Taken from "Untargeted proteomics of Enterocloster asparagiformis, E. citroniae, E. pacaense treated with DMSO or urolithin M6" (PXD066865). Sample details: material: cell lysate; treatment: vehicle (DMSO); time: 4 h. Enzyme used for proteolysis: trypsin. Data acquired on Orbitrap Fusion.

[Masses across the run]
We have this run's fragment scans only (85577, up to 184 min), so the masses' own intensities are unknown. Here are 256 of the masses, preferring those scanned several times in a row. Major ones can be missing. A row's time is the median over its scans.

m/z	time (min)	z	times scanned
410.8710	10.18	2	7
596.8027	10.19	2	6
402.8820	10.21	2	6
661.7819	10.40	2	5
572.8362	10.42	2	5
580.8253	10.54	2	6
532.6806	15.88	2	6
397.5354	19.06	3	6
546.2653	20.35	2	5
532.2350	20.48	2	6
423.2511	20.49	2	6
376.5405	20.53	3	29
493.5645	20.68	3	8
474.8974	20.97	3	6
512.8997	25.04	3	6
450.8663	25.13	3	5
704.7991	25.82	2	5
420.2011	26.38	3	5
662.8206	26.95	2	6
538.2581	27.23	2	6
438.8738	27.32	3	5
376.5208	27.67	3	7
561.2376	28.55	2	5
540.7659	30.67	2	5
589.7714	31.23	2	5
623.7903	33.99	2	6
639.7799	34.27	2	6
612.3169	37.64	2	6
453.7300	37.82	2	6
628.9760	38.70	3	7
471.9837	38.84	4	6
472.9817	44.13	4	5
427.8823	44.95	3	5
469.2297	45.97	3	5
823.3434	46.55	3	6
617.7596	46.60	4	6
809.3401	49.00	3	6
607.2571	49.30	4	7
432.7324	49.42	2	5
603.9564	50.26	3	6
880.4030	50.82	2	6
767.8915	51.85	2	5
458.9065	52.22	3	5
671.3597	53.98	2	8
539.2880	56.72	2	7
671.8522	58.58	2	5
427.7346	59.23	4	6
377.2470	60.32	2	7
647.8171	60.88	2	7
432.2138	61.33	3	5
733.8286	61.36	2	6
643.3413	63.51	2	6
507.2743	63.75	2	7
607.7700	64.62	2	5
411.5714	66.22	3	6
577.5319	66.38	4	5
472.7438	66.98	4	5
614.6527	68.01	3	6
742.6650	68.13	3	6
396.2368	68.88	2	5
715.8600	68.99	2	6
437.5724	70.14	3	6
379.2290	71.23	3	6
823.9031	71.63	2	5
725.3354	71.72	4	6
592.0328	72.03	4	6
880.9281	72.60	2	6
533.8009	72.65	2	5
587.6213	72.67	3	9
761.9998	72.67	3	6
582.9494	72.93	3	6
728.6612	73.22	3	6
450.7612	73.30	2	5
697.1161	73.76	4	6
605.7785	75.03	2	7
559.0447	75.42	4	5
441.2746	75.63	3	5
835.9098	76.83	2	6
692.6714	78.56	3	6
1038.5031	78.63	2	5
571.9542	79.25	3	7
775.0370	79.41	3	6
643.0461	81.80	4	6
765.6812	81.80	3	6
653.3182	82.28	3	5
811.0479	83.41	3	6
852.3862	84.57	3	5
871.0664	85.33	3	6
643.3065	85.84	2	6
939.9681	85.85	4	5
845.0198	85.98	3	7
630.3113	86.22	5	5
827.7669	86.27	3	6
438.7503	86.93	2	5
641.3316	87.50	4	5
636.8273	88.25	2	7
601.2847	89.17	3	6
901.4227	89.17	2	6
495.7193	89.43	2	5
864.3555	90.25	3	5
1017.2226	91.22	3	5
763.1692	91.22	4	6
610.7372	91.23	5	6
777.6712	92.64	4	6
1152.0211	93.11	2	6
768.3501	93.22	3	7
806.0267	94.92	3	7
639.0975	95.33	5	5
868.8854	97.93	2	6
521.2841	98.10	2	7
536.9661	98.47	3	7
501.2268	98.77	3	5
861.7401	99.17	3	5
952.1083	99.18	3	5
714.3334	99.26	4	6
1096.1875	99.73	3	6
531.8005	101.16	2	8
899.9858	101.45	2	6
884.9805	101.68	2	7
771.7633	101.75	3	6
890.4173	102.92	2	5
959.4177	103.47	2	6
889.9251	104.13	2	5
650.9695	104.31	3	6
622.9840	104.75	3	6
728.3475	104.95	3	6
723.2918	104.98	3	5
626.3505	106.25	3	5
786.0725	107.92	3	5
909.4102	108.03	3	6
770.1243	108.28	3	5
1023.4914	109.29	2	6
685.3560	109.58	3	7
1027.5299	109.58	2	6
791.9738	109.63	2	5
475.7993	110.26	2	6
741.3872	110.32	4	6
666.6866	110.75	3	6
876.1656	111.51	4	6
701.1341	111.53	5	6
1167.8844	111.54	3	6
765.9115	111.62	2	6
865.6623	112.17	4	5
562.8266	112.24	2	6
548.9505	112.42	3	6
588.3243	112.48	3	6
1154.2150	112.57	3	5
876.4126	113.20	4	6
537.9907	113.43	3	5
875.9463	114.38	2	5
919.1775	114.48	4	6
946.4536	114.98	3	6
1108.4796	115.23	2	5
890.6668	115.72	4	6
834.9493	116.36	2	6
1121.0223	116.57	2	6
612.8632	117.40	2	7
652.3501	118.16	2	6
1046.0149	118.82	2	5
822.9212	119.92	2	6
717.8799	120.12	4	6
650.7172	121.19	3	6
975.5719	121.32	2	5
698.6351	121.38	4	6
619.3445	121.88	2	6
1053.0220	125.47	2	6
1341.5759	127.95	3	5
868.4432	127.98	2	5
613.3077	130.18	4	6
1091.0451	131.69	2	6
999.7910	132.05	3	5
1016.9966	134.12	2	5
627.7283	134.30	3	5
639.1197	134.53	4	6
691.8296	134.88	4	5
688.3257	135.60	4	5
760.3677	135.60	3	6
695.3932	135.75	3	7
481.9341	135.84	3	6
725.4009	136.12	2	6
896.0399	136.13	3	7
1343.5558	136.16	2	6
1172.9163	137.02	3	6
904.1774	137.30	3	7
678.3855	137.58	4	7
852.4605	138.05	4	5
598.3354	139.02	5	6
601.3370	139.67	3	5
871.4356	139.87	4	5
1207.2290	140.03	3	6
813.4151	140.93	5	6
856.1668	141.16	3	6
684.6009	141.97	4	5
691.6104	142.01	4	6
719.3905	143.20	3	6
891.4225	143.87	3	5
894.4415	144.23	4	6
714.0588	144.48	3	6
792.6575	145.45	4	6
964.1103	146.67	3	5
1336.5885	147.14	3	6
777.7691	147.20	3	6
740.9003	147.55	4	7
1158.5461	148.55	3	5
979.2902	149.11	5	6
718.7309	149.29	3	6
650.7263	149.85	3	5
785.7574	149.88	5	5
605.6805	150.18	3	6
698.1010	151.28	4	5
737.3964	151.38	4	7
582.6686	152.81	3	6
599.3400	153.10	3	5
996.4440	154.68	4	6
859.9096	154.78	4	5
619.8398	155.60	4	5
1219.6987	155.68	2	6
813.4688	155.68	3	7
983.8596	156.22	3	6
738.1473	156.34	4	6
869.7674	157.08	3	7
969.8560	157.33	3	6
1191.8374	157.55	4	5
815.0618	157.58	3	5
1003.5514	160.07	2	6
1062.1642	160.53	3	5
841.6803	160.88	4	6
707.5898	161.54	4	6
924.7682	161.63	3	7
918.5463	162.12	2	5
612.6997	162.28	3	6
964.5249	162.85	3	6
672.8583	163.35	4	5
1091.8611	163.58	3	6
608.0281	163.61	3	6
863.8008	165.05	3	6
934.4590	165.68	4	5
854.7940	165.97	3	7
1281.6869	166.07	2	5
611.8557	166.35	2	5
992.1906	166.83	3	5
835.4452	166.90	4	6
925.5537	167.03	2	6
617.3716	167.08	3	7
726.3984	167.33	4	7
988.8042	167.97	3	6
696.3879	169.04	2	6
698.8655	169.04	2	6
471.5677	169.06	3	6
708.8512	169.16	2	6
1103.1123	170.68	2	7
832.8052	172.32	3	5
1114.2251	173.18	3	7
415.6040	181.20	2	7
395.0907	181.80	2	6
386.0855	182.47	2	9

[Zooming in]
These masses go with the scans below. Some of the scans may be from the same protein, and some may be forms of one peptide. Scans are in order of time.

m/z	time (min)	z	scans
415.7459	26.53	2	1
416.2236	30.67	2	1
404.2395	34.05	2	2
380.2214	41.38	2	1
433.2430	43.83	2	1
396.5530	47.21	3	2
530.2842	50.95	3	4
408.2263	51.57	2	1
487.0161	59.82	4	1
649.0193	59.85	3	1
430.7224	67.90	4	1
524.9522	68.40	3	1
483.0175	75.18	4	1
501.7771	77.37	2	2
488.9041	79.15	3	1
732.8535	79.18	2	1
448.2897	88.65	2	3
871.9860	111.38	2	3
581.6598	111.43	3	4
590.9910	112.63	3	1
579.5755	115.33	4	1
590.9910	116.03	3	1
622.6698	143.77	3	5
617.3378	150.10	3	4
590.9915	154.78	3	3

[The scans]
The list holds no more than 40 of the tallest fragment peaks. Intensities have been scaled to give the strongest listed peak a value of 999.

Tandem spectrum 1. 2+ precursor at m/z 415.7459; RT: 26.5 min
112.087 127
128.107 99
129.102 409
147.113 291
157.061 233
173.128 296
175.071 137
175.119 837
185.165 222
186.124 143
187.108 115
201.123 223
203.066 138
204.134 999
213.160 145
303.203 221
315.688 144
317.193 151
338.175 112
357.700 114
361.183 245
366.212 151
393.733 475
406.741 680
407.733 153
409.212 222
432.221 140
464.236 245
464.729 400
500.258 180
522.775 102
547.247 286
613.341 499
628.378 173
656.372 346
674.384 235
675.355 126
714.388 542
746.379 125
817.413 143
Assignments: 112.09 is immonium R-NH3 | 173.13 is a_2 | 175.12 is y_1 | 201.12 is b_2 | 315.69 is y_5^2 | 357.70 is y_6-NH3^2 | 361.18 is y_3 | 366.21 is y_6^2 | 406.74 is p-H2O^2 | 500.26 is y_4-NH3 | 613.34 is y_5-NH3 | 628.38 is a_6 | 656.37 is b_6 | 714.39 is y_6-NH3
Proposed peptide: VTLRGER [55%]
From: Large ribosomal subunit protein uL5 (rplE, A0A3E2V9M2, Enterocloster citroniae), if the peptide is right

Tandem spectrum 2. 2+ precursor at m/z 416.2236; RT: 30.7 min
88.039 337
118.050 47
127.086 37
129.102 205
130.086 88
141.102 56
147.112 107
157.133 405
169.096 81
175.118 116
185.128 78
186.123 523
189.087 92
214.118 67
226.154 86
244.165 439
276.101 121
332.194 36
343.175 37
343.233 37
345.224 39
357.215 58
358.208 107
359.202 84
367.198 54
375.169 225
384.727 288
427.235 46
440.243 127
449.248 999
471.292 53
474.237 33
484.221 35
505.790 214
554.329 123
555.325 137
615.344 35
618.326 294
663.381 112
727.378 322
Assignments: 129.10 is y_1-H2O | 130.09 is y_1-NH3 | 147.11 is y_1 | 186.12 is a_2 | 214.12 is b_2 | 226.15 is y_2-H2O | 244.17 is y_2 | 343.23 is y_3 | 359.20 is y_6^2 | 375.17 is VM[Oxidation]Q internal | 471.29 is y_4 | 474.24 is VM[Oxidation]QV internal | 554.33 is y_5-CH4SO | 618.33 is y_5
Proposed peptide: NVM[Oxidation]QVPK [99%]
From: Large ribosomal subunit protein uL5 (rplE, A0A3E2V9M2, Enterocloster citroniae)

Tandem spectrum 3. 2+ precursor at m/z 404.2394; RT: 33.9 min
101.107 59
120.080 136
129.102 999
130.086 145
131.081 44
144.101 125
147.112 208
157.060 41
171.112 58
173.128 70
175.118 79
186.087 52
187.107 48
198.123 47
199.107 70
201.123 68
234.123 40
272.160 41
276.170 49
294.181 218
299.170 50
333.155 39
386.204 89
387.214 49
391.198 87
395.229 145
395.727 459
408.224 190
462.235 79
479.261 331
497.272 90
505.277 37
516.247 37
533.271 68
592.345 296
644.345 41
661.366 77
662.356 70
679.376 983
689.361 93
Assignments: 101.11 is a_1 | 120.08 is immonium F | 129.10 is y_1-H2O | 130.09 is y_1-NH3 | 147.11 is y_1 | 173.13 is SI-CO internal | 186.09 is AN internal | 198.12 is b_2-H2O | 199.11 is b_2-NH3 | 201.12 is SI internal | 272.16 is SIA internal | 276.17 is y_2-H2O | 294.18 is y_2 | 299.17 is IAN internal | 333.16 is ANF internal | 386.20 is SIAN internal | 391.20 is y_3-NH3 | 395.23 is p-H2O^2 | 395.73 is p-NH3^2 | 408.22 is y_3 | 462.24 is y_4-NH3 | 479.26 is y_4 | 497.27 is b_5-NH3 | 592.35 is y_5 | 644.35 is b_6-NH3 | 661.37 is b_6 | 662.36 is y_6-NH3 | 679.38 is y_6
Proposed peptide: KSIANFK [99%]
From: Large ribosomal subunit protein uL5 (rplE, A0A3E2V9M2, Enterocloster citroniae)

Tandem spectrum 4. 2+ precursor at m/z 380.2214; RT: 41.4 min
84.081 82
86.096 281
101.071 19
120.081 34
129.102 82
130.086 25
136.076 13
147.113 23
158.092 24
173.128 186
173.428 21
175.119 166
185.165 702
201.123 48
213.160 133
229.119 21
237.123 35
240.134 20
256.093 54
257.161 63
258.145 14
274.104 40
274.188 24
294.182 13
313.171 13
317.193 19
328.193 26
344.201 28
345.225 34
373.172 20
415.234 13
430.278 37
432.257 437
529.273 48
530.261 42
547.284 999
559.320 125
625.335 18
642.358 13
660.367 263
Assignments: 86.10 is immonium L/I | 158.09 is y_1-NH3 | 175.12 is y_1 | 185.17 is a_2 | 201.12 is LD-CO internal | 213.16 is b_2 | 229.12 is LD internal | 240.13 is SAV-H2O internal | 256.09 is DSA-H2O internal | 257.16 is y_2-NH3 | 258.15 is SAV internal | 274.10 is DSA internal | 274.19 is y_2 | 345.23 is y_3 | 373.17 is DSAV internal | 415.23 is y_4-NH3 | 432.26 is y_4 | 529.27 is y_5-H2O | 530.26 is y_5-NH3 | 547.28 is y_5 | 642.36 is y_6-H2O | 660.37 is y_6
Proposed peptide: VLDSAVR [98%]
From: Large ribosomal subunit protein uL5 (rplE, A0A3E2V9M2, Enterocloster citroniae)

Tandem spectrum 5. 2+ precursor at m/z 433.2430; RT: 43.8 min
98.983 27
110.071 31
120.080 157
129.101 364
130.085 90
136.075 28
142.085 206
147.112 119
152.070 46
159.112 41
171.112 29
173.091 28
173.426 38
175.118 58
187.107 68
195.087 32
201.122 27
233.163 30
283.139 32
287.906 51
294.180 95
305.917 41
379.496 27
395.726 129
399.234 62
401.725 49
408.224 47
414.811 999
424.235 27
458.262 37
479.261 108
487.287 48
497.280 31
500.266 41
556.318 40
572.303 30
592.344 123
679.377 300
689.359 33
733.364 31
Relative to scan 3, this peptide measures about 58.01 Da heavier. Shared peaks include that scan's y_1, y_2, y_3, y_4, y_5 and y_6.
Assignments: 120.08 is immonium F | 129.10 is y_1-H2O | 130.09 is y_1-NH3 | 147.11 is y_1 | 159.11 is a_1 | 294.18 is y_2 | 408.22 is y_3 | 424.24 is p-H2O^2 | 458.26 is b_4 | 479.26 is y_4 | 572.30 is b_5 | 592.34 is y_5 | 679.38 is y_6
Proposed peptide: K[Carboxymethyl]SIANFK [75%]
From: Large ribosomal subunit protein uL5 (rplE, A0A3E2V9M2, Enterocloster citroniae), if the peptide is right

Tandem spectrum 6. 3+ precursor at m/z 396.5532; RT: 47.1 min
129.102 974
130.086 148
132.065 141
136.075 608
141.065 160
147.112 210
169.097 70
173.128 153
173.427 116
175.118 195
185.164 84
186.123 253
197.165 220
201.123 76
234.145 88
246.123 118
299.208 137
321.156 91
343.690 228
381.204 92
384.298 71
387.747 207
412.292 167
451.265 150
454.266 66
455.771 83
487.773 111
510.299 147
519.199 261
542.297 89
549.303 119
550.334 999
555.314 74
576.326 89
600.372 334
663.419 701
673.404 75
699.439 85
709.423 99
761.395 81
Relative to scan 2, this peptide measures about 356.21 Da heavier. The peaks in common include that scan's y_1. Shifted by that mass: scan 2's y_2 to 600.37 (y_5 here), y_3 to 699.44 (y_6 here).
Assignments: 129.10 is y_1-H2O | 130.09 is y_1-NH3 | 147.11 is y_1 | 186.12 is a_2 | 455.77 is y_8-CH4SO^2 | 487.77 is y_8^2 | 600.37 is y_5 | 699.44 is y_6
Proposed peptide: NVM[Oxidation]QVPKLDK [90%]
From: Large ribosomal subunit protein uL5 (rplE, A0A3E2V9M2, Enterocloster citroniae)

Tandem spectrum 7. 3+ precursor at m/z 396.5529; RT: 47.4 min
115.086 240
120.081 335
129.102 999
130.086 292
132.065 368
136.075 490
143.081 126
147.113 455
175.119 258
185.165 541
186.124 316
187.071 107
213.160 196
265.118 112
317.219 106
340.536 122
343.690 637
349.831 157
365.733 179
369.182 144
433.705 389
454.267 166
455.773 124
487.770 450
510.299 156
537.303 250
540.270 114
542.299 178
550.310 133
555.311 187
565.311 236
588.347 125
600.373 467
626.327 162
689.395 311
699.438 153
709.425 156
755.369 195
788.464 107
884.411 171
Same precursor as scan 6 and at about the same time. The peaks in common include that scan's y_1, y_5, y_6 and y_8^2.
Assignments: 129.10 is y_1-H2O | 130.09 is y_1-NH3 | 147.11 is y_1 | 186.12 is a_2 | 454.27 is PKLD internal | 455.77 is y_8-CH4SO^2 | 487.77 is y_8^2 | 537.30 is y_9^2 | 600.37 is y_5 | 699.44 is y_6
Proposed peptide: NVM[Oxidation]QVPKLDK [99%]
From: Large ribosomal subunit protein uL5 (rplE, A0A3E2V9M2, Enterocloster citroniae)

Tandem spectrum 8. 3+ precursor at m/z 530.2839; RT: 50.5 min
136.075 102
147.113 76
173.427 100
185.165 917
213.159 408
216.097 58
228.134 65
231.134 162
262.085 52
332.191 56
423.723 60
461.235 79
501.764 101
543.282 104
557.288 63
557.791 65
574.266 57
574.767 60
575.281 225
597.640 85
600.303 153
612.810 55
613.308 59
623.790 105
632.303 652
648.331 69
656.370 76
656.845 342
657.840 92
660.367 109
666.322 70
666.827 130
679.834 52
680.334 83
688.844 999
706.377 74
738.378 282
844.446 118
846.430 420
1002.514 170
Assignments: 147.11 is y_1 | 185.17 is a_2 | 213.16 is b_2 | 228.13 is IN internal | 262.09 is NM[Oxidation] internal | 332.19 is y_3 | 423.72 is y_8^2 | 461.24 is y_4 | 501.76 is y_10^2 | 543.28 is y_11-CH4SO^2 | 575.28 is y_11^2 | 600.30 is y_12-CH4SO^2 | 623.79 is y_12-NH3^2 | 632.30 is y_12^2 | 656.85 is y_13-CH4SO^2 | 660.37 is y_6 | 679.83 is y_13-H2O^2 | 680.33 is y_13-NH3^2 | 688.84 is y_13^2 | 706.38 is y_14-CH4SO^2 | 738.38 is y_14^2 | 846.43 is y_8 | 1002.51 is y_10
Proposed peptide: IVINM[Oxidation]GVGEAKENAK [99%]
From: Large ribosomal subunit protein uL5 (rplE, A0A3E2V9M2, Enterocloster citroniae)

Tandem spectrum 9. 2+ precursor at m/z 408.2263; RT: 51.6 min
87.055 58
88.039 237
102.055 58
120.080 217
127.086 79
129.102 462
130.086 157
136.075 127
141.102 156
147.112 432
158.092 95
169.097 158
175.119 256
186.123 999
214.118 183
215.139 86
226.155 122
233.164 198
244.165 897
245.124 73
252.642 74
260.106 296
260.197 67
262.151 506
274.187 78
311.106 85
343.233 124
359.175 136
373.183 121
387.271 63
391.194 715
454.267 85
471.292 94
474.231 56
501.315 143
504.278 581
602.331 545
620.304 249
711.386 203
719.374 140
Compared with scan 2, this peptide measures about 15.99 Da lighter. Recurring here: scan 2's b_2, y_1, y_2, y_3 and y_4. Moved by the same mass: scan 2's y_5 to 602.33.
Assignments: 87.06 is a_1 | 129.10 is y_1-H2O | 130.09 is y_1-NH3 | 147.11 is y_1 | 186.12 is a_2 | 214.12 is b_2 | 226.16 is y_2-H2O | 244.17 is y_2 | 343.23 is y_3 | 359.18 is VMQ internal | 454.27 is y_4-NH3 | 471.29 is y_4 | 602.33 is y_5
Proposed peptide: NVMQVPK [99%]
From: Large ribosomal subunit protein uL5 (rplE, A0A3E2V9M2, Enterocloster citroniae)
Probably co-isolated: KFESAGVIESR (3+, m/z 408.22): 175.12 is y_1 | 262.15 is y_2 | 391.19 is y_3 | 504.28 is y_4 | 620.30 is b_6 | 719.37 is b_7

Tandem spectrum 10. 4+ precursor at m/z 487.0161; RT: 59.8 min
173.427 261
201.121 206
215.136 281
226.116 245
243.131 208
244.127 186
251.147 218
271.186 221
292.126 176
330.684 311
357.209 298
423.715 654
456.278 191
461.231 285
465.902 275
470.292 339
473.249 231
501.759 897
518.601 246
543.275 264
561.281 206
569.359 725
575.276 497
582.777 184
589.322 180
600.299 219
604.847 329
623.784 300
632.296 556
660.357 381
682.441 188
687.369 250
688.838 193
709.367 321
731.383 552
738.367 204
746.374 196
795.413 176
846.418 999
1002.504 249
Relative to scan 8, the neutral mass is about 356.21 Da heavier. Shared peaks include scan 8's y_8, y_8^2, y_10, y_10^2, y_11^2, y_12^2, y_13^2 and y_14^2. Shifted by that mass: scan 8's b_2 to 569.36 (b_5 here).
Assignments: 201.12 is a_2 | 244.13 is DK internal | 330.68 is y_6^2 | 357.21 is b_3 | 423.72 is y_8^2 | 456.28 is DKIV internal | 461.23 is y_4 | 470.29 is b_4 | 473.25 is y_9^2 | 501.76 is y_10^2 | 543.28 is y_11-CH4SO^2 | 569.36 is b_5 | 575.28 is y_11^2 | 589.32 is y_5 | 600.30 is y_12-CH4SO^2 | 623.78 is y_12-NH3^2 | 632.30 is y_12^2 | 660.36 is y_6 | 682.44 is b_6 | 688.84 is y_13^2 | 738.37 is y_14^2 | 846.42 is y_8 | 1002.50 is y_10
Proposed peptide: LDKIVINM[Oxidation]GVGEAKENAK [99%]
From: Large ribosomal subunit protein uL5 (rplE, A0A3E2V9M2, Enterocloster citroniae)

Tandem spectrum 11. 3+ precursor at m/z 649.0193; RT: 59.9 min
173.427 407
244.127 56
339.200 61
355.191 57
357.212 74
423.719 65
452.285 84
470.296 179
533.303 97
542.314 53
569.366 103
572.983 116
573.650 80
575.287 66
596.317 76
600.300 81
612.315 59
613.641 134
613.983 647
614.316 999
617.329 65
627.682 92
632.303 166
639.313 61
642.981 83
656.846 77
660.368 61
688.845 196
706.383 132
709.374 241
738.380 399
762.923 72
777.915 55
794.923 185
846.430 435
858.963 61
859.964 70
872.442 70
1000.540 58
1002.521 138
Same neutral mass as scan 10, in a different charge state and at about the same time. The peaks in common include that scan's y_6, y_8, y_8^2, y_10, y_11^2, y_12^2, y_13^2 and y_14^2.
Assignments: 339.20 is b_3-H2O | 357.21 is b_3 | 423.72 is y_8^2 | 452.29 is b_4-H2O | 470.30 is b_4 | 569.37 is b_5 | 572.98 is y_16^3 | 575.29 is y_11^2 | 600.30 is y_12-CH4SO^2 | 627.68 is p-CH4SO^3 | 632.30 is y_12^2 | 656.85 is y_13-CH4SO^2 | 660.37 is y_6 | 688.85 is y_13^2 | 706.38 is y_14-CH4SO^2 | 738.38 is y_14^2 | 762.92 is y_15-CH4SO^2 | 794.92 is y_15^2 | 846.43 is y_8 | 858.96 is y_16^2 | 1000.54 is b_9 | 1002.52 is y_10
Proposed peptide: LDKIVINM[Oxidation]GVGEAKENAK [99%]
From: Large ribosomal subunit protein uL5 (rplE, A0A3E2V9M2, Enterocloster citroniae)

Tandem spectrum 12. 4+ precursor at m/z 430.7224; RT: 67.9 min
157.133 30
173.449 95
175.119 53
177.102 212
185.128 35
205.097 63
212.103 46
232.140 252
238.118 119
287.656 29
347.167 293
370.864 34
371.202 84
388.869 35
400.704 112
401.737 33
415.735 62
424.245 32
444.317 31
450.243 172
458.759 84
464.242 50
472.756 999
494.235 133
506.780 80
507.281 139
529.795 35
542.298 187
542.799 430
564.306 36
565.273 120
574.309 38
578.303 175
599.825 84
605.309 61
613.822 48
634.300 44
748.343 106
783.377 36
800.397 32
Assignments: 175.12 is y_1 | 177.10 is b_3-H2O^2 | 212.10 is NP internal | 232.14 is y_2 | 347.17 is y_3 | 371.20 is b_3 | 415.74 is b_7^2 | 464.24 is b_8-NH3^2 | 472.76 is b_8^2 | 494.24 is y_4 | 565.27 is y_5 | 578.30 is b_10^2 | 605.31 is b_11-NH3^2 | 613.82 is b_11^2
Proposed peptide: VRDFRGVNPNAFDGR [99%]
From: Large ribosomal subunit protein uL5 (rplE, A0A3E2V9M2, Enterocloster citroniae)

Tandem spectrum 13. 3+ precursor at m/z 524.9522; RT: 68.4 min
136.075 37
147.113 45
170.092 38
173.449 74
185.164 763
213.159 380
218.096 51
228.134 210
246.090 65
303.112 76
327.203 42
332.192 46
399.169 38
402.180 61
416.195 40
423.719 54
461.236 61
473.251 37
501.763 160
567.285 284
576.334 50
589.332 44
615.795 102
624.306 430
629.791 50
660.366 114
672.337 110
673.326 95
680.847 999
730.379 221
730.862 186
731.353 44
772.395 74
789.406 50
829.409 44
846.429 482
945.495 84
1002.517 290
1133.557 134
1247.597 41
Compared with scan 8, the neutral mass is about 16.00 Da lighter. Shared peaks include scan 8's y_1, y_3, y_4, y_6, y_8, y_8^2, y_10 and y_10^2. Moved by the same mass, divided by the ion's charge: scan 8's y_11^2 to 567.29, y_12^2 to 624.31, y_13^2 to 680.85, y_14^2 to 730.38.
Assignments: 147.11 is y_1 | 185.16 is a_2 | 213.16 is b_2 | 218.10 is NM-CO internal | 228.13 is IN internal | 246.09 is NM internal | 303.11 is NMG internal | 327.20 is VIN internal | 332.19 is y_3 | 402.18 is NMGV internal | 416.20 is INMG internal | 423.72 is y_8^2 | 461.24 is y_4 | 473.25 is y_9^2 | 501.76 is y_10^2 | 567.29 is y_11^2 | 589.33 is y_5 | 615.80 is y_12-NH3^2 | 624.31 is y_12^2 | 660.37 is y_6 | 672.34 is y_13-NH3^2 | 680.85 is y_13^2 | 730.38 is y_14^2 | 789.41 is y_7 | 829.41 is y_8-NH3 | 846.43 is y_8 | 945.50 is y_9 | 1002.52 is y_10 | 1133.56 is y_11 | 1247.60 is y_12
Proposed peptide: IVINMGVGEAKENAK [99%]
From: Large ribosomal subunit protein uL5 (rplE, A0A3E2V9M2, Enterocloster citroniae)

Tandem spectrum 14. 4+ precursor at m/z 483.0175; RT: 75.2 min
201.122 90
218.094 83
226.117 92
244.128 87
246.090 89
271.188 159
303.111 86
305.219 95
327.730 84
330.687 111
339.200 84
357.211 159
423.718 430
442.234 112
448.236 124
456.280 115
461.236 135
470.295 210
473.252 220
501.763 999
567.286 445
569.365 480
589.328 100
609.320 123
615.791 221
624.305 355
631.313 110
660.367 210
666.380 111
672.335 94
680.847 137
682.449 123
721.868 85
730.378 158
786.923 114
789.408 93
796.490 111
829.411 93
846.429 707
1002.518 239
Compared with scan 10, this peptide measures about 15.99 Da lighter. Recurring here: that scan's y_5, y_6, y_6^2, y_8, y_8^2, y_9^2, y_10 and y_10^2. Shifted by that mass, divided by the ion's charge: scan 10's y_11^2 to 567.29, y_12^2 to 624.31, y_13^2 to 680.85, y_14^2 to 730.38.
Assignments: 201.12 is a_2 | 218.09 is NM-CO internal | 244.13 is DK internal | 246.09 is NM internal | 303.11 is NMG internal | 330.69 is y_6^2 | 339.20 is b_3-H2O | 357.21 is b_3 | 423.72 is y_8^2 | 456.28 is DKIV internal | 461.24 is y_4 | 470.30 is b_4 | 473.25 is y_9^2 | 501.76 is y_10^2 | 567.29 is y_11^2 | 569.37 is b_5 | 589.33 is y_5 | 615.79 is y_12-NH3^2 | 624.31 is y_12^2 | 660.37 is y_6 | 672.34 is y_13-NH3^2 | 680.85 is y_13^2 | 682.45 is b_6 | 721.87 is y_14-NH3^2 | 730.38 is y_14^2 | 786.92 is y_15^2 | 789.41 is y_7 | 796.49 is b_7 | 829.41 is y_8-NH3 | 846.43 is y_8 | 1002.52 is y_10
Proposed peptide: LDKIVINMGVGEAKENAK [99%]
From: Large ribosomal subunit protein uL5 (rplE, A0A3E2V9M2, Enterocloster citroniae)

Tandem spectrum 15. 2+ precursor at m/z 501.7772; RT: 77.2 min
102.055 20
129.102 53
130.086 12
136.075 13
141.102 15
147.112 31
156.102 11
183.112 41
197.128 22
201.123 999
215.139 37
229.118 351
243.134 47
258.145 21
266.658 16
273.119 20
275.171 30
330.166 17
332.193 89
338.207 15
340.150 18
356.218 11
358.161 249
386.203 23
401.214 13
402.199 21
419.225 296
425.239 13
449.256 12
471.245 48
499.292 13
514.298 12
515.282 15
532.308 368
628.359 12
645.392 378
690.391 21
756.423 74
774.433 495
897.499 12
Assignments: 102.06 is immonium E | 129.10 is y_1-H2O | 130.09 is y_1-NH3 | 147.11 is y_1 | 201.12 is a_2 | 215.14 is LE-CO internal | 229.12 is b_2 | 243.13 is LE internal | 258.15 is y_2-NH3 | 266.66 is y_5^2 | 273.12 is SGQ internal | 275.17 is y_2 | 330.17 is a_3 | 332.19 is y_3 | 338.21 is LEI-H2O internal | 340.15 is b_3-H2O | 356.22 is LEI internal | 358.16 is b_3 | 386.20 is ISGQ internal | 401.21 is y_4-H2O | 402.20 is y_4-NH3 | 419.23 is y_4 | 471.25 is b_4 | 514.30 is y_5-H2O | 515.28 is y_5-NH3 | 532.31 is y_5 | 628.36 is y_6-NH3 | 645.39 is y_6 | 756.42 is y_7-H2O | 774.43 is y_7
Proposed peptide: DLEIISGQK [99%]
From: Large ribosomal subunit protein uL5 (rplE, A0A3E2V9M2, Enterocloster citroniae)

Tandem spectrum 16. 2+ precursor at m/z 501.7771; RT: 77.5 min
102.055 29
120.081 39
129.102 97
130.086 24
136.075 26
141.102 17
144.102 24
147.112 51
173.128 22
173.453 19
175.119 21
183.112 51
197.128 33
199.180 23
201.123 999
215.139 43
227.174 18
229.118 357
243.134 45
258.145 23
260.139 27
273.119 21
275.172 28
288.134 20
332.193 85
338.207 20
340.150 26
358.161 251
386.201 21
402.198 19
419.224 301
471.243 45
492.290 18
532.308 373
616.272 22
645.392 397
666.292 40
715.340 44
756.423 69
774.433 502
Same precursor as scan 15 and at about the same time. The peaks in common include scan 15's b_4, y_1, y_2, y_3, y_4, y_5, y_6 and y_7.
Assignments: 102.06 is immonium E | 129.10 is y_1-H2O | 130.09 is y_1-NH3 | 147.11 is y_1 | 199.18 is II-CO internal | 201.12 is a_2 | 215.14 is LE-CO internal | 227.17 is II internal | 229.12 is b_2 | 243.13 is LE internal | 258.15 is y_2-NH3 | 273.12 is SGQ internal | 275.17 is y_2 | 332.19 is y_3 | 340.15 is b_3-H2O | 358.16 is b_3 | 386.20 is ISGQ internal | 402.20 is y_4-NH3 | 419.22 is y_4 | 471.24 is b_4 | 532.31 is y_5 | 645.39 is y_6 | 756.42 is y_7-H2O | 774.43 is y_7
Proposed peptide: DLEIISGQK [99%]
From: Large ribosomal subunit protein uL5 (rplE, A0A3E2V9M2, Enterocloster citroniae)

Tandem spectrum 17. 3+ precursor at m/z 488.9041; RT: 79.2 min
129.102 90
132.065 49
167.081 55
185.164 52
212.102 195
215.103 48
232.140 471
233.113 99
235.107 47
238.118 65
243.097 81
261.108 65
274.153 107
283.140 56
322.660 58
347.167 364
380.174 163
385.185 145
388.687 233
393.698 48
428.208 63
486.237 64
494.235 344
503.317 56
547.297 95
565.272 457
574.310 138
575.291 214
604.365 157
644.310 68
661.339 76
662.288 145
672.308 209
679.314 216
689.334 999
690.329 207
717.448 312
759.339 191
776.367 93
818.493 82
Compared with scan 12, the neutral mass is about 255.17 Da lighter. The peaks in common include scan 12's y_2, y_3, y_4 and y_5. Shifted by that mass, divided by the ion's charge: that scan's b_11^2 to 486.24 (b_9^2 here).
Assignments: 212.10 is NP internal | 232.14 is y_2 | 235.11 is a_2 | 283.14 is y_5^2 | 347.17 is y_3 | 380.17 is y_7-NH3^2 | 385.19 is b_7-NH3^2 | 388.69 is y_7^2 | 393.70 is b_7^2 | 486.24 is b_9^2 | 494.24 is y_4 | 547.30 is a_5 | 565.27 is y_5 | 575.29 is b_5 | 661.34 is a_6 | 662.29 is y_6-NH3 | 672.31 is b_6-NH3 | 679.31 is y_6 | 689.33 is b_6 | 759.34 is y_7-NH3 | 776.37 is y_7
Proposed peptide: DFRGVNPNAFDGR [99%]
From: Large ribosomal subunit protein uL5 (rplE, A0A3E2V9M2, Enterocloster citroniae)

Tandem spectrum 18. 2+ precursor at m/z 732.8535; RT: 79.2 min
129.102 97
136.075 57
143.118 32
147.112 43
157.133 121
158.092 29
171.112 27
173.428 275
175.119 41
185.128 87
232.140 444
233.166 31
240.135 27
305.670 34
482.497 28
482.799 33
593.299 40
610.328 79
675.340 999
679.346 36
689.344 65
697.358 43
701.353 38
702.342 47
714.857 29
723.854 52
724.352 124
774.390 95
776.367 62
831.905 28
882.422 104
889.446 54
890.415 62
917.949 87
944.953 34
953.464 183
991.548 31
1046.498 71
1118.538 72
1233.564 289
Assignments: 158.09 is y_1-NH3 | 175.12 is y_1 | 232.14 is y_2 | 675.34 is y_12^2 | 723.85 is p-H2O^2 | 776.37 is y_7 | 882.42 is b_8-H2O | 890.42 is y_8 | 953.46 is b_9-H2O | 1046.50 is y_10 | 1118.54 is b_10 | 1233.56 is b_11
Proposed peptide: DFRGVNPNAFDGR [99%]
From: Large ribosomal subunit protein uL5 (rplE, A0A3E2V9M2, Enterocloster citroniae)

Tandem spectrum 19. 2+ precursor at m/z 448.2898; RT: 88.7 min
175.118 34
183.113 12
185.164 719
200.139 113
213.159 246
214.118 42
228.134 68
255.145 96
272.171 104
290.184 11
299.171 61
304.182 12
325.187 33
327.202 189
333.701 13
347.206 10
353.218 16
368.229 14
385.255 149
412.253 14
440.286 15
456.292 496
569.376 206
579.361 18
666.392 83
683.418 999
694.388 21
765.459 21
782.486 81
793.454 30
Assignments: 175.12 is y_1 | 185.16 is a_2 | 200.14 is NL-CO internal | 213.16 is b_2 | 214.12 is VN internal | 228.13 is NL internal | 255.15 is y_2-NH3 | 272.17 is y_2 | 299.17 is NLA internal | 327.20 is b_3 | 333.70 is y_6-NH3^2 | 368.23 is y_3-NH3 | 385.26 is y_3 | 412.25 is NLAL internal | 440.29 is b_4 | 456.29 is y_4 | 569.38 is y_5 | 666.39 is y_6-NH3 | 683.42 is y_6 | 765.46 is y_7-NH3 | 782.49 is y_7
Proposed peptide: LVNLALPR [99%]
From: Large ribosomal subunit protein uL5 (rplE, A0A3E2V9M2, Enterocloster citroniae)

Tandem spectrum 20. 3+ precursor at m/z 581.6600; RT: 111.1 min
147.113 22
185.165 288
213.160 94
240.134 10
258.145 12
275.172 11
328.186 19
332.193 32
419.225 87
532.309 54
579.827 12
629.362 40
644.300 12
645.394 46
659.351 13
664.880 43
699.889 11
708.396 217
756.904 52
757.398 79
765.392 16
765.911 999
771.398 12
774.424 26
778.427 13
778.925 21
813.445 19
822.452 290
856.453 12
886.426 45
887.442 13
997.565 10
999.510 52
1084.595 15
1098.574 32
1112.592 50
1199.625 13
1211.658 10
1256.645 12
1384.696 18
Against scan 15, this peptide measures about 740.42 Da heavier. Recurring here: scan 15's y_1, y_2, y_3, y_4, y_5 and y_6. Shifted by that mass: scan 15's b_3 to 1098.57 (b_10 here), b_4 to 1211.66 (b_11 here).
Assignments: 147.11 is y_1 | 185.17 is a_2 | 213.16 is b_2 | 258.15 is y_2-NH3 | 275.17 is y_2 | 328.19 is b_3 | 332.19 is y_3 | 419.23 is y_4 | 532.31 is y_5 | 579.83 is y_10^2 | 629.36 is y_11^2 | 645.39 is y_6 | 664.88 is y_12^2 | 699.89 is y_13-NH3^2 | 708.40 is y_13^2 | 756.90 is y_14-H2O^2 | 765.91 is y_14^2 | 813.45 is y_15-H2O^2 | 822.45 is y_15^2 | 856.45 is b_8 | 1098.57 is b_10 | 1211.66 is b_11
Proposed peptide: VLDSAVRDLEIISGQK [99%]
From: Large ribosomal subunit protein uL5 (rplE, A0A3E2V9M2, Enterocloster citroniae)

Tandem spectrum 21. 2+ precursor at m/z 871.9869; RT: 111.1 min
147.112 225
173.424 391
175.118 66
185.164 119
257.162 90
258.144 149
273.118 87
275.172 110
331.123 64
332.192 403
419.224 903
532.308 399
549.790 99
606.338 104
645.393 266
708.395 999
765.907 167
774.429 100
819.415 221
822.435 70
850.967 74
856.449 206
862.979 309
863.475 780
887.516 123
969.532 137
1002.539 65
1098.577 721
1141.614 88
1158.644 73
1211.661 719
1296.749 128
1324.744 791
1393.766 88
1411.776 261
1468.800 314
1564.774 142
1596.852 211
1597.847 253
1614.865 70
The same neutral mass as scan 20, at another charge and at about the same time. Shared peaks include scan 20's y_1, y_2, y_3, y_4, y_5, y_6, y_13^2 and y_14^2.
Assignments: 147.11 is y_1 | 185.16 is a_2 | 257.16 is y_2-H2O | 258.14 is y_2-NH3 | 273.12 is SGQ internal | 275.17 is y_2 | 332.19 is y_3 | 419.22 is y_4 | 532.31 is y_5 | 549.79 is b_10^2 | 606.34 is b_11^2 | 645.39 is y_6 | 708.40 is y_13^2 | 765.91 is y_14^2 | 774.43 is y_7 | 856.45 is b_8 | 862.98 is p-H2O^2 | 863.48 is p-NH3^2 | 887.52 is y_8 | 969.53 is b_9 | 1002.54 is y_9 | 1098.58 is b_10 | 1141.61 is y_10-NH3 | 1158.64 is y_10 | 1211.66 is b_11 | 1296.75 is a_12 | 1324.74 is b_12 | 1393.77 is b_13-H2O | 1411.78 is b_13 | 1468.80 is b_14 | 1596.85 is b_15 | 1597.85 is b_15 13C
Proposed peptide: VLDSAVRDLEIISGQK [99%]
From: Large ribosomal subunit protein uL5 (rplE, A0A3E2V9M2, Enterocloster citroniae)

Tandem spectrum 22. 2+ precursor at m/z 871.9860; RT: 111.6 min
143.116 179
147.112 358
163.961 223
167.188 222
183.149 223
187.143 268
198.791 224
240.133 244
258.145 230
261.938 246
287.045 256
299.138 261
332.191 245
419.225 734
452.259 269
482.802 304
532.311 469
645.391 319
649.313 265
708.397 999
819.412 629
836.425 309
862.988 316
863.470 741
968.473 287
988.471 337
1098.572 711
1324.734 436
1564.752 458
The same neutral mass as scan 20, at another charge. Shared peaks include that scan's b_10, y_1, y_3, y_4, y_5, y_6 and y_13^2.
Assignments: 147.11 is y_1 | 258.15 is y_2-NH3 | 332.19 is y_3 | 419.23 is y_4 | 532.31 is y_5 | 645.39 is y_6 | 708.40 is y_13^2 | 862.99 is p-H2O^2 | 863.47 is p-NH3^2 | 1098.57 is b_10 | 1324.73 is b_12
Proposed peptide: VLDSAVRDLEIISGQK [90%]
From: Large ribosomal subunit protein uL5 (rplE, A0A3E2V9M2, Enterocloster citroniae)

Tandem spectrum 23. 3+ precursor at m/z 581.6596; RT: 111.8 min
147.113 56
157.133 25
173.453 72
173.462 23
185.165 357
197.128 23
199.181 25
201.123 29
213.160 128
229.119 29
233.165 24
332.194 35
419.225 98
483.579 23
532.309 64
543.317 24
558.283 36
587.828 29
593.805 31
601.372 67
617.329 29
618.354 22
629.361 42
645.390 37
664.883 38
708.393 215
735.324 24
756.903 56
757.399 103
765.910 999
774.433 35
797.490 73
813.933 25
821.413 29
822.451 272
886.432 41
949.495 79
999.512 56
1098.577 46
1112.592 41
Same neutral mass as scan 22, in a different charge state and at about the same time. The peaks in common include that scan's b_10, y_1, y_3, y_4, y_5, y_6 and y_13^2.
Assignments: 147.11 is y_1 | 185.17 is a_2 | 201.12 is IS internal | 213.16 is b_2 | 229.12 is LD internal | 332.19 is y_3 | 419.23 is y_4 | 532.31 is y_5 | 629.36 is y_11^2 | 645.39 is y_6 | 664.88 is y_12^2 | 708.39 is y_13^2 | 756.90 is y_14-H2O^2 | 765.91 is y_14^2 | 774.43 is y_7 | 813.93 is y_15-NH3^2 | 822.45 is y_15^2 | 1098.58 is b_10
Proposed peptide: VLDSAVRDLEIISGQK [99%]
From: Large ribosomal subunit protein uL5 (rplE, A0A3E2V9M2, Enterocloster citroniae)

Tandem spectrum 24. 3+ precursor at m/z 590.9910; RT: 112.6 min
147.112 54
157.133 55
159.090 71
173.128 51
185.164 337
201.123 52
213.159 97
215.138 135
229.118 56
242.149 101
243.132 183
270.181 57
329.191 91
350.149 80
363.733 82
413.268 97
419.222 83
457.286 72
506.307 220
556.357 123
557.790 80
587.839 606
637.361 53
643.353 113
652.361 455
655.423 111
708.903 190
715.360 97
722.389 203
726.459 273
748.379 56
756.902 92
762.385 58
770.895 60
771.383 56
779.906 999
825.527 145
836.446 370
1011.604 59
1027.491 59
Assignments: no ion series assigned
Proposed peptide: unidentified

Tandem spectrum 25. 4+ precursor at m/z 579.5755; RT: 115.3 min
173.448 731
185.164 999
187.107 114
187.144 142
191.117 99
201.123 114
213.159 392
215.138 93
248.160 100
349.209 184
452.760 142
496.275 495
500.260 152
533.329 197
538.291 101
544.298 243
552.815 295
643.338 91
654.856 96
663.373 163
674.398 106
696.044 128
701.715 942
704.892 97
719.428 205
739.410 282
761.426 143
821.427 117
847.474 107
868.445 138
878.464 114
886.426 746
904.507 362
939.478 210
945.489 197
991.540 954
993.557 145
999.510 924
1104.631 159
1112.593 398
Compared with scan 21, the neutral mass is about 572.31 Da heavier. Shifted by that mass: that scan's y_1 to 719.43 (y_6 here), y_3 to 904.51 (y_8 here), y_4 to 991.54 (y_9 here), y_5 to 1104.63 (y_10 here).
Assignments: 185.16 is a_2 | 187.14 is IT-CO internal | 201.12 is IS internal | 213.16 is b_2 | 215.14 is IT internal | 248.16 is y_2 | 349.21 is y_3 | 452.76 is y_8^2 | 496.28 is y_9^2 | 533.33 is y_5 | 544.30 is y_10-NH3^2 | 552.82 is y_10^2 | 663.37 is y_18^3 | 701.72 is y_19^3 | 719.43 is y_6 | 739.41 is y_20^3 | 904.51 is y_8 | 991.54 is y_9 | 1104.63 is y_10
Proposed peptide: VLDSAVRDLEIISGQK[Carboxymethyl]AITTK [75%]
From: Large ribosomal subunit protein uL5 (rplE, A0A3E2V9M2, Enterocloster citroniae), if the peptide is right

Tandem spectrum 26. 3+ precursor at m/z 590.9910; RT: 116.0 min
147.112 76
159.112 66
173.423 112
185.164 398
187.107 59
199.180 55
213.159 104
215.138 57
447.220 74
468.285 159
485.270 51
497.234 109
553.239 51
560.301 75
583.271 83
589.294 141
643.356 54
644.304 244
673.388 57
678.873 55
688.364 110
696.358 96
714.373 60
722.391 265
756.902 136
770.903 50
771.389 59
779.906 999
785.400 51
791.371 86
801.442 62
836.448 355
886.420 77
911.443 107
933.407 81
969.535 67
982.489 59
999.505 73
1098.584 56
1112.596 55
Compared with scan 21, the neutral mass is about 27.99 Da heavier. Recurring here: that scan's b_9, b_10 and y_1. Shifted by that mass, divided by the ion's charge: that scan's y_4 to 447.22, y_5 to 560.30, y_6 to 673.39, y_13^2 to 722.39, y_14^2 to 779.91.
Assignments: 147.11 is y_1 | 185.16 is a_2 | 213.16 is b_2 | 447.22 is y_4 | 485.27 is b_9^2 | 560.30 is y_5 | 643.36 is y_11^2 | 673.39 is y_6 | 678.87 is y_12^2 | 722.39 is y_13^2 | 770.90 is y_14-H2O^2 | 771.39 is y_14-NH3^2 | 779.91 is y_14^2 | 785.40 is y_7-NH3 | 836.45 is y_15^2 | 969.54 is b_9 | 1098.58 is b_10
Proposed peptide: VLDSAVRDLEIIS[Formyl]GQK [85%]
From: Large ribosomal subunit protein uL5 (rplE, A0A3E2V9M2, Enterocloster citroniae)

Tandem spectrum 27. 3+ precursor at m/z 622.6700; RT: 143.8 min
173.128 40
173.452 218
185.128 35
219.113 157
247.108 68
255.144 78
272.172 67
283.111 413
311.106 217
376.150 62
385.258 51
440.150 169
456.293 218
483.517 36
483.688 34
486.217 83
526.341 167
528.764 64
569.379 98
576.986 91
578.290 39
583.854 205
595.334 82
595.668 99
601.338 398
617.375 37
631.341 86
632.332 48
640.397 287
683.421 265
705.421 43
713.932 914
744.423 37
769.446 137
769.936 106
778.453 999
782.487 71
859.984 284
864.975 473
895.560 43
Compared with scan 19, this peptide measures about 970.42 Da heavier. Shared peaks include scan 19's y_2, y_3, y_4, y_5, y_6 and y_7.
Assignments: 185.13 is LA internal | 247.11 is b_2-CH4SO | 255.14 is y_2-NH3 | 272.17 is y_2 | 283.11 is a_2 | 311.11 is b_2 | 376.15 is b_3-CH4SO | 385.26 is y_3 | 440.15 is b_3 | 456.29 is y_4 | 486.22 is b_7^2 | 526.34 is y_9^2 | 569.38 is y_5 | 583.85 is y_10^2 | 601.34 is p-CH4SO^3 | 640.40 is y_11^2 | 683.42 is y_6 | 705.42 is y_12-NH3^2 | 713.93 is y_12^2 | 769.45 is y_13-H2O^2 | 769.94 is y_13-NH3^2 | 778.45 is y_13^2 | 782.49 is y_7 | 859.98 is y_14^2
Proposed peptide: M[Oxidation]YEFLDRLVNLALPR [99%]
From: Large ribosomal subunit protein uL5 (rplE, A0A3E2V9M2, Enterocloster citroniae)

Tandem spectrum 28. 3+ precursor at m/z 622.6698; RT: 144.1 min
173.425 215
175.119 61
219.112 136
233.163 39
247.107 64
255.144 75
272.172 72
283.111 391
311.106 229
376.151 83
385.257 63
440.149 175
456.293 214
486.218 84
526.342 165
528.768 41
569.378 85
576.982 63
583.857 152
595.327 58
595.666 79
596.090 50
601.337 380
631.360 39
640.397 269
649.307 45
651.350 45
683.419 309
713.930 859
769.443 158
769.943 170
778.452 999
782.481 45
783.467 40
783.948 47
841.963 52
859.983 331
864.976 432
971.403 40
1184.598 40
The same precursor as scan 27 and at about the same time. Recurring here: that scan's y_6, y_7, y_9^2, y_10^2, y_11^2, y_12^2, y_13^2 and y_14^2.
Assignments: 175.12 is y_1 | 247.11 is b_2-CH4SO | 255.14 is y_2-NH3 | 272.17 is y_2 | 283.11 is a_2 | 311.11 is b_2 | 376.15 is b_3-CH4SO | 385.26 is y_3 | 440.15 is b_3 | 456.29 is y_4 | 486.22 is b_7^2 | 526.34 is y_9^2 | 569.38 is y_5 | 583.86 is y_10^2 | 601.34 is p-CH4SO^3 | 640.40 is y_11^2 | 683.42 is y_6 | 713.93 is y_12^2 | 769.44 is y_13-H2O^2 | 769.94 is y_13-NH3^2 | 778.45 is y_13^2 | 782.48 is y_7 | 859.98 is y_14^2
Proposed peptide: M[Oxidation]YEFLDRLVNLALPR [99%]
From: Large ribosomal subunit protein uL5 (rplE, A0A3E2V9M2, Enterocloster citroniae)

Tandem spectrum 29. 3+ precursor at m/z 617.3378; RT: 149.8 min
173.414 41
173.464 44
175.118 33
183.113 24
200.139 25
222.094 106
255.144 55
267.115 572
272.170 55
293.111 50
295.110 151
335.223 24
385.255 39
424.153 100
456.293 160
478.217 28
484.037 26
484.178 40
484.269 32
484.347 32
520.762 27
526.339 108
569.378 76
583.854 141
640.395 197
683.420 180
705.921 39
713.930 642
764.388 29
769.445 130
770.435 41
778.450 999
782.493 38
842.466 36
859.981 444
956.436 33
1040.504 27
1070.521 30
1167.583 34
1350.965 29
Against scan 28, the neutral mass is about 16.00 Da lighter. Shared peaks include scan 28's y_6, y_7, y_9^2, y_10^2, y_11^2, y_12^2, y_13^2 and y_14^2. Shifted by that mass, divided by the ion's charge: that scan's b_2 to 295.11, b_3 to 424.15, b_7^2 to 478.22.
Assignments: 175.12 is y_1 | 255.14 is y_2-NH3 | 267.12 is a_2 | 272.17 is y_2 | 293.11 is YE internal | 295.11 is b_2 | 385.26 is y_3 | 424.15 is b_3 | 456.29 is y_4 | 478.22 is b_7^2 | 526.34 is y_9^2 | 569.38 is y_5 | 583.85 is y_10^2 | 640.40 is y_11^2 | 683.42 is y_6 | 713.93 is y_12^2 | 769.45 is y_13-H2O^2 | 778.45 is y_13^2 | 782.49 is y_7 | 859.98 is y_14^2 | 1167.58 is b_9
Proposed peptide: MYEFLDRLVNLALPR [99%]
From: Large ribosomal subunit protein uL5 (rplE, A0A3E2V9M2, Enterocloster citroniae)

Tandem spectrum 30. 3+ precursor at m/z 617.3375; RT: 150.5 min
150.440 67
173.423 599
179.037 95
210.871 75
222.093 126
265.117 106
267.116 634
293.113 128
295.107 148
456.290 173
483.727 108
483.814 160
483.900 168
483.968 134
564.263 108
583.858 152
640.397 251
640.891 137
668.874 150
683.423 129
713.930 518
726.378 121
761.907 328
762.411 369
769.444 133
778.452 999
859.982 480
The same precursor as scan 29. Recurring here: scan 29's b_2, y_4, y_6, y_10^2, y_11^2, y_12^2, y_13^2 and y_14^2.
Assignments: 265.12 is YE-CO internal | 267.12 is a_2 | 293.11 is YE internal | 295.11 is b_2 | 456.29 is y_4 | 583.86 is y_10^2 | 640.40 is y_11^2 | 683.42 is y_6 | 713.93 is y_12^2 | 769.44 is y_13-H2O^2 | 778.45 is y_13^2 | 859.98 is y_14^2
Proposed peptide: MYEFLDRLVNLALPR [99%]
From: Large ribosomal subunit protein uL5 (rplE, A0A3E2V9M2, Enterocloster citroniae)

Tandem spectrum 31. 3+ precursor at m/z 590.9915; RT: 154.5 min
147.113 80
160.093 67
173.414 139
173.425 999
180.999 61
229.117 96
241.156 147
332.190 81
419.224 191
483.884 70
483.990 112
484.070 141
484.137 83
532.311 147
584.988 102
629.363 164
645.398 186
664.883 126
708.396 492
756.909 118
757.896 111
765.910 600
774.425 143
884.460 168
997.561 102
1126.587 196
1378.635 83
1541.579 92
Compared with scan 21, the neutral mass is about 27.99 Da heavier. Shared peaks include scan 21's y_1, y_3, y_4, y_5, y_6, y_7, y_13^2 and y_14^2. Shifted by that mass: scan 21's b_8 to 884.46, b_10 to 1126.59.
Assignments: 147.11 is y_1 | 229.12 is LD internal | 241.16 is b_2 | 332.19 is y_3 | 419.22 is y_4 | 532.31 is y_5 | 584.99 is p-H2O^3 | 629.36 is y_11^2 | 645.40 is y_6 | 664.88 is y_12^2 | 708.40 is y_13^2 | 756.91 is y_14-H2O^2 | 765.91 is y_14^2 | 774.43 is y_7 | 884.46 is b_8 | 1126.59 is b_10
Proposed peptide: [Formyl]-VLDSAVRDLEIISGQK [70%]
From: Large ribosomal subunit protein uL5 (rplE, A0A3E2V9M2, Enterocloster citroniae), if the peptide is right

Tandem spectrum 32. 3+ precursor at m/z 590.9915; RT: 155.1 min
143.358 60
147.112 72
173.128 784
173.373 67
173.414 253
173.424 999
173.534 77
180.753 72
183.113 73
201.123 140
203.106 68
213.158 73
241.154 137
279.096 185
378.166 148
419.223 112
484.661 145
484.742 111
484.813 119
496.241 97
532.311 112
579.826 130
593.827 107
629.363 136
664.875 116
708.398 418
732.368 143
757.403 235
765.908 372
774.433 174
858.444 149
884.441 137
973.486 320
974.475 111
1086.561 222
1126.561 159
Against scan 21, the neutral mass is about 27.99 Da heavier. The peaks in common include that scan's y_1, y_4, y_5, y_7, y_13^2 and y_14^2. Shifted by that mass: that scan's b_8 to 884.44, b_10 to 1126.56.
Assignments: 147.11 is y_1 | 213.16 is a_2 | 241.15 is b_2 | 419.22 is y_4 | 496.24 is b_5-H2O | 532.31 is y_5 | 579.83 is y_10^2 | 629.36 is y_11^2 | 664.88 is y_12^2 | 708.40 is y_13^2 | 757.40 is y_7-NH3 | 765.91 is y_14^2 | 774.43 is y_7 | 884.44 is b_8 | 1126.56 is b_10
Proposed peptide: [Formyl]-VLDSAVRDLEIISGQK [75%]
From: Large ribosomal subunit protein uL5 (rplE, A0A3E2V9M2, Enterocloster citroniae), if the peptide is right

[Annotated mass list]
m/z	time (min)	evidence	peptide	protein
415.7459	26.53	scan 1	VTLRGER (uncertain)	rplE, if the peptide is right
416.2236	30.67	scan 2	NVM[Oxidation]QVPK	rplE
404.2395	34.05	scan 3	KSIANFK	rplE
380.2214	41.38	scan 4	VLDSAVR	rplE
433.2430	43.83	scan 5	K[Carboxymethyl]SIANFK (uncertain)	rplE, if the peptide is right
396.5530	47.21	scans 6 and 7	NVM[Oxidation]QVPKLDK	rplE
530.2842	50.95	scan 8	IVINM[Oxidation]GVGEAKENAK	rplE
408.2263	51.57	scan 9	NVMQVPK	rplE
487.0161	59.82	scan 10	LDKIVINM[Oxidation]GVGEAKENAK	rplE
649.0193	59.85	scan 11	LDKIVINM[Oxidation]GVGEAKENAK	rplE
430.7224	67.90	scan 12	VRDFRGVNPNAFDGR	rplE
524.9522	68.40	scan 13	IVINMGVGEAKENAK	rplE
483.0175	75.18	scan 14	LDKIVINMGVGEAKENAK	rplE
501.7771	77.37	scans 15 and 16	DLEIISGQK	rplE
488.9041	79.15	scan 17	DFRGVNPNAFDGR	rplE
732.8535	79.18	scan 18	DFRGVNPNAFDGR	rplE
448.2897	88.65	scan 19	LVNLALPR	rplE
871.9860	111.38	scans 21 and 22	VLDSAVRDLEIISGQK	rplE
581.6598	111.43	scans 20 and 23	VLDSAVRDLEIISGQK	rplE
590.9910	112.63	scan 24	not assigned	-
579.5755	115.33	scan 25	VLDSAVRDLEIISGQK[Carboxymethyl]AITTK (uncertain)	rplE, if the peptide is right
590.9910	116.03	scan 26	VLDSAVRDLEIIS[Formyl]GQK	rplE
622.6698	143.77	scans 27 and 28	M[Oxidation]YEFLDRLVNLALPR	rplE
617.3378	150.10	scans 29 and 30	MYEFLDRLVNLALPR	rplE
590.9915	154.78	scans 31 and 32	[Formyl]-VLDSAVRDLEIISGQK (uncertain)	rplE, if the peptide is right

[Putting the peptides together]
- Scans 2, 3, 4, 6, 7, 8, 9, 10, 11, 12, 13, 14, 15, 16, 17, 18, 19, 20, 21, 22, 23, 26, 27, 28, 29 and 30: 12 peptides of Large ribosomal subunit protein uL5 (rplE, A0A3E2V9M2, Enterocloster citroniae). These scans cover residues 24-64, 72-78 and 96-125 of its 179 residues. Scans 1, 5, 25, 31 and 32 may belong here too.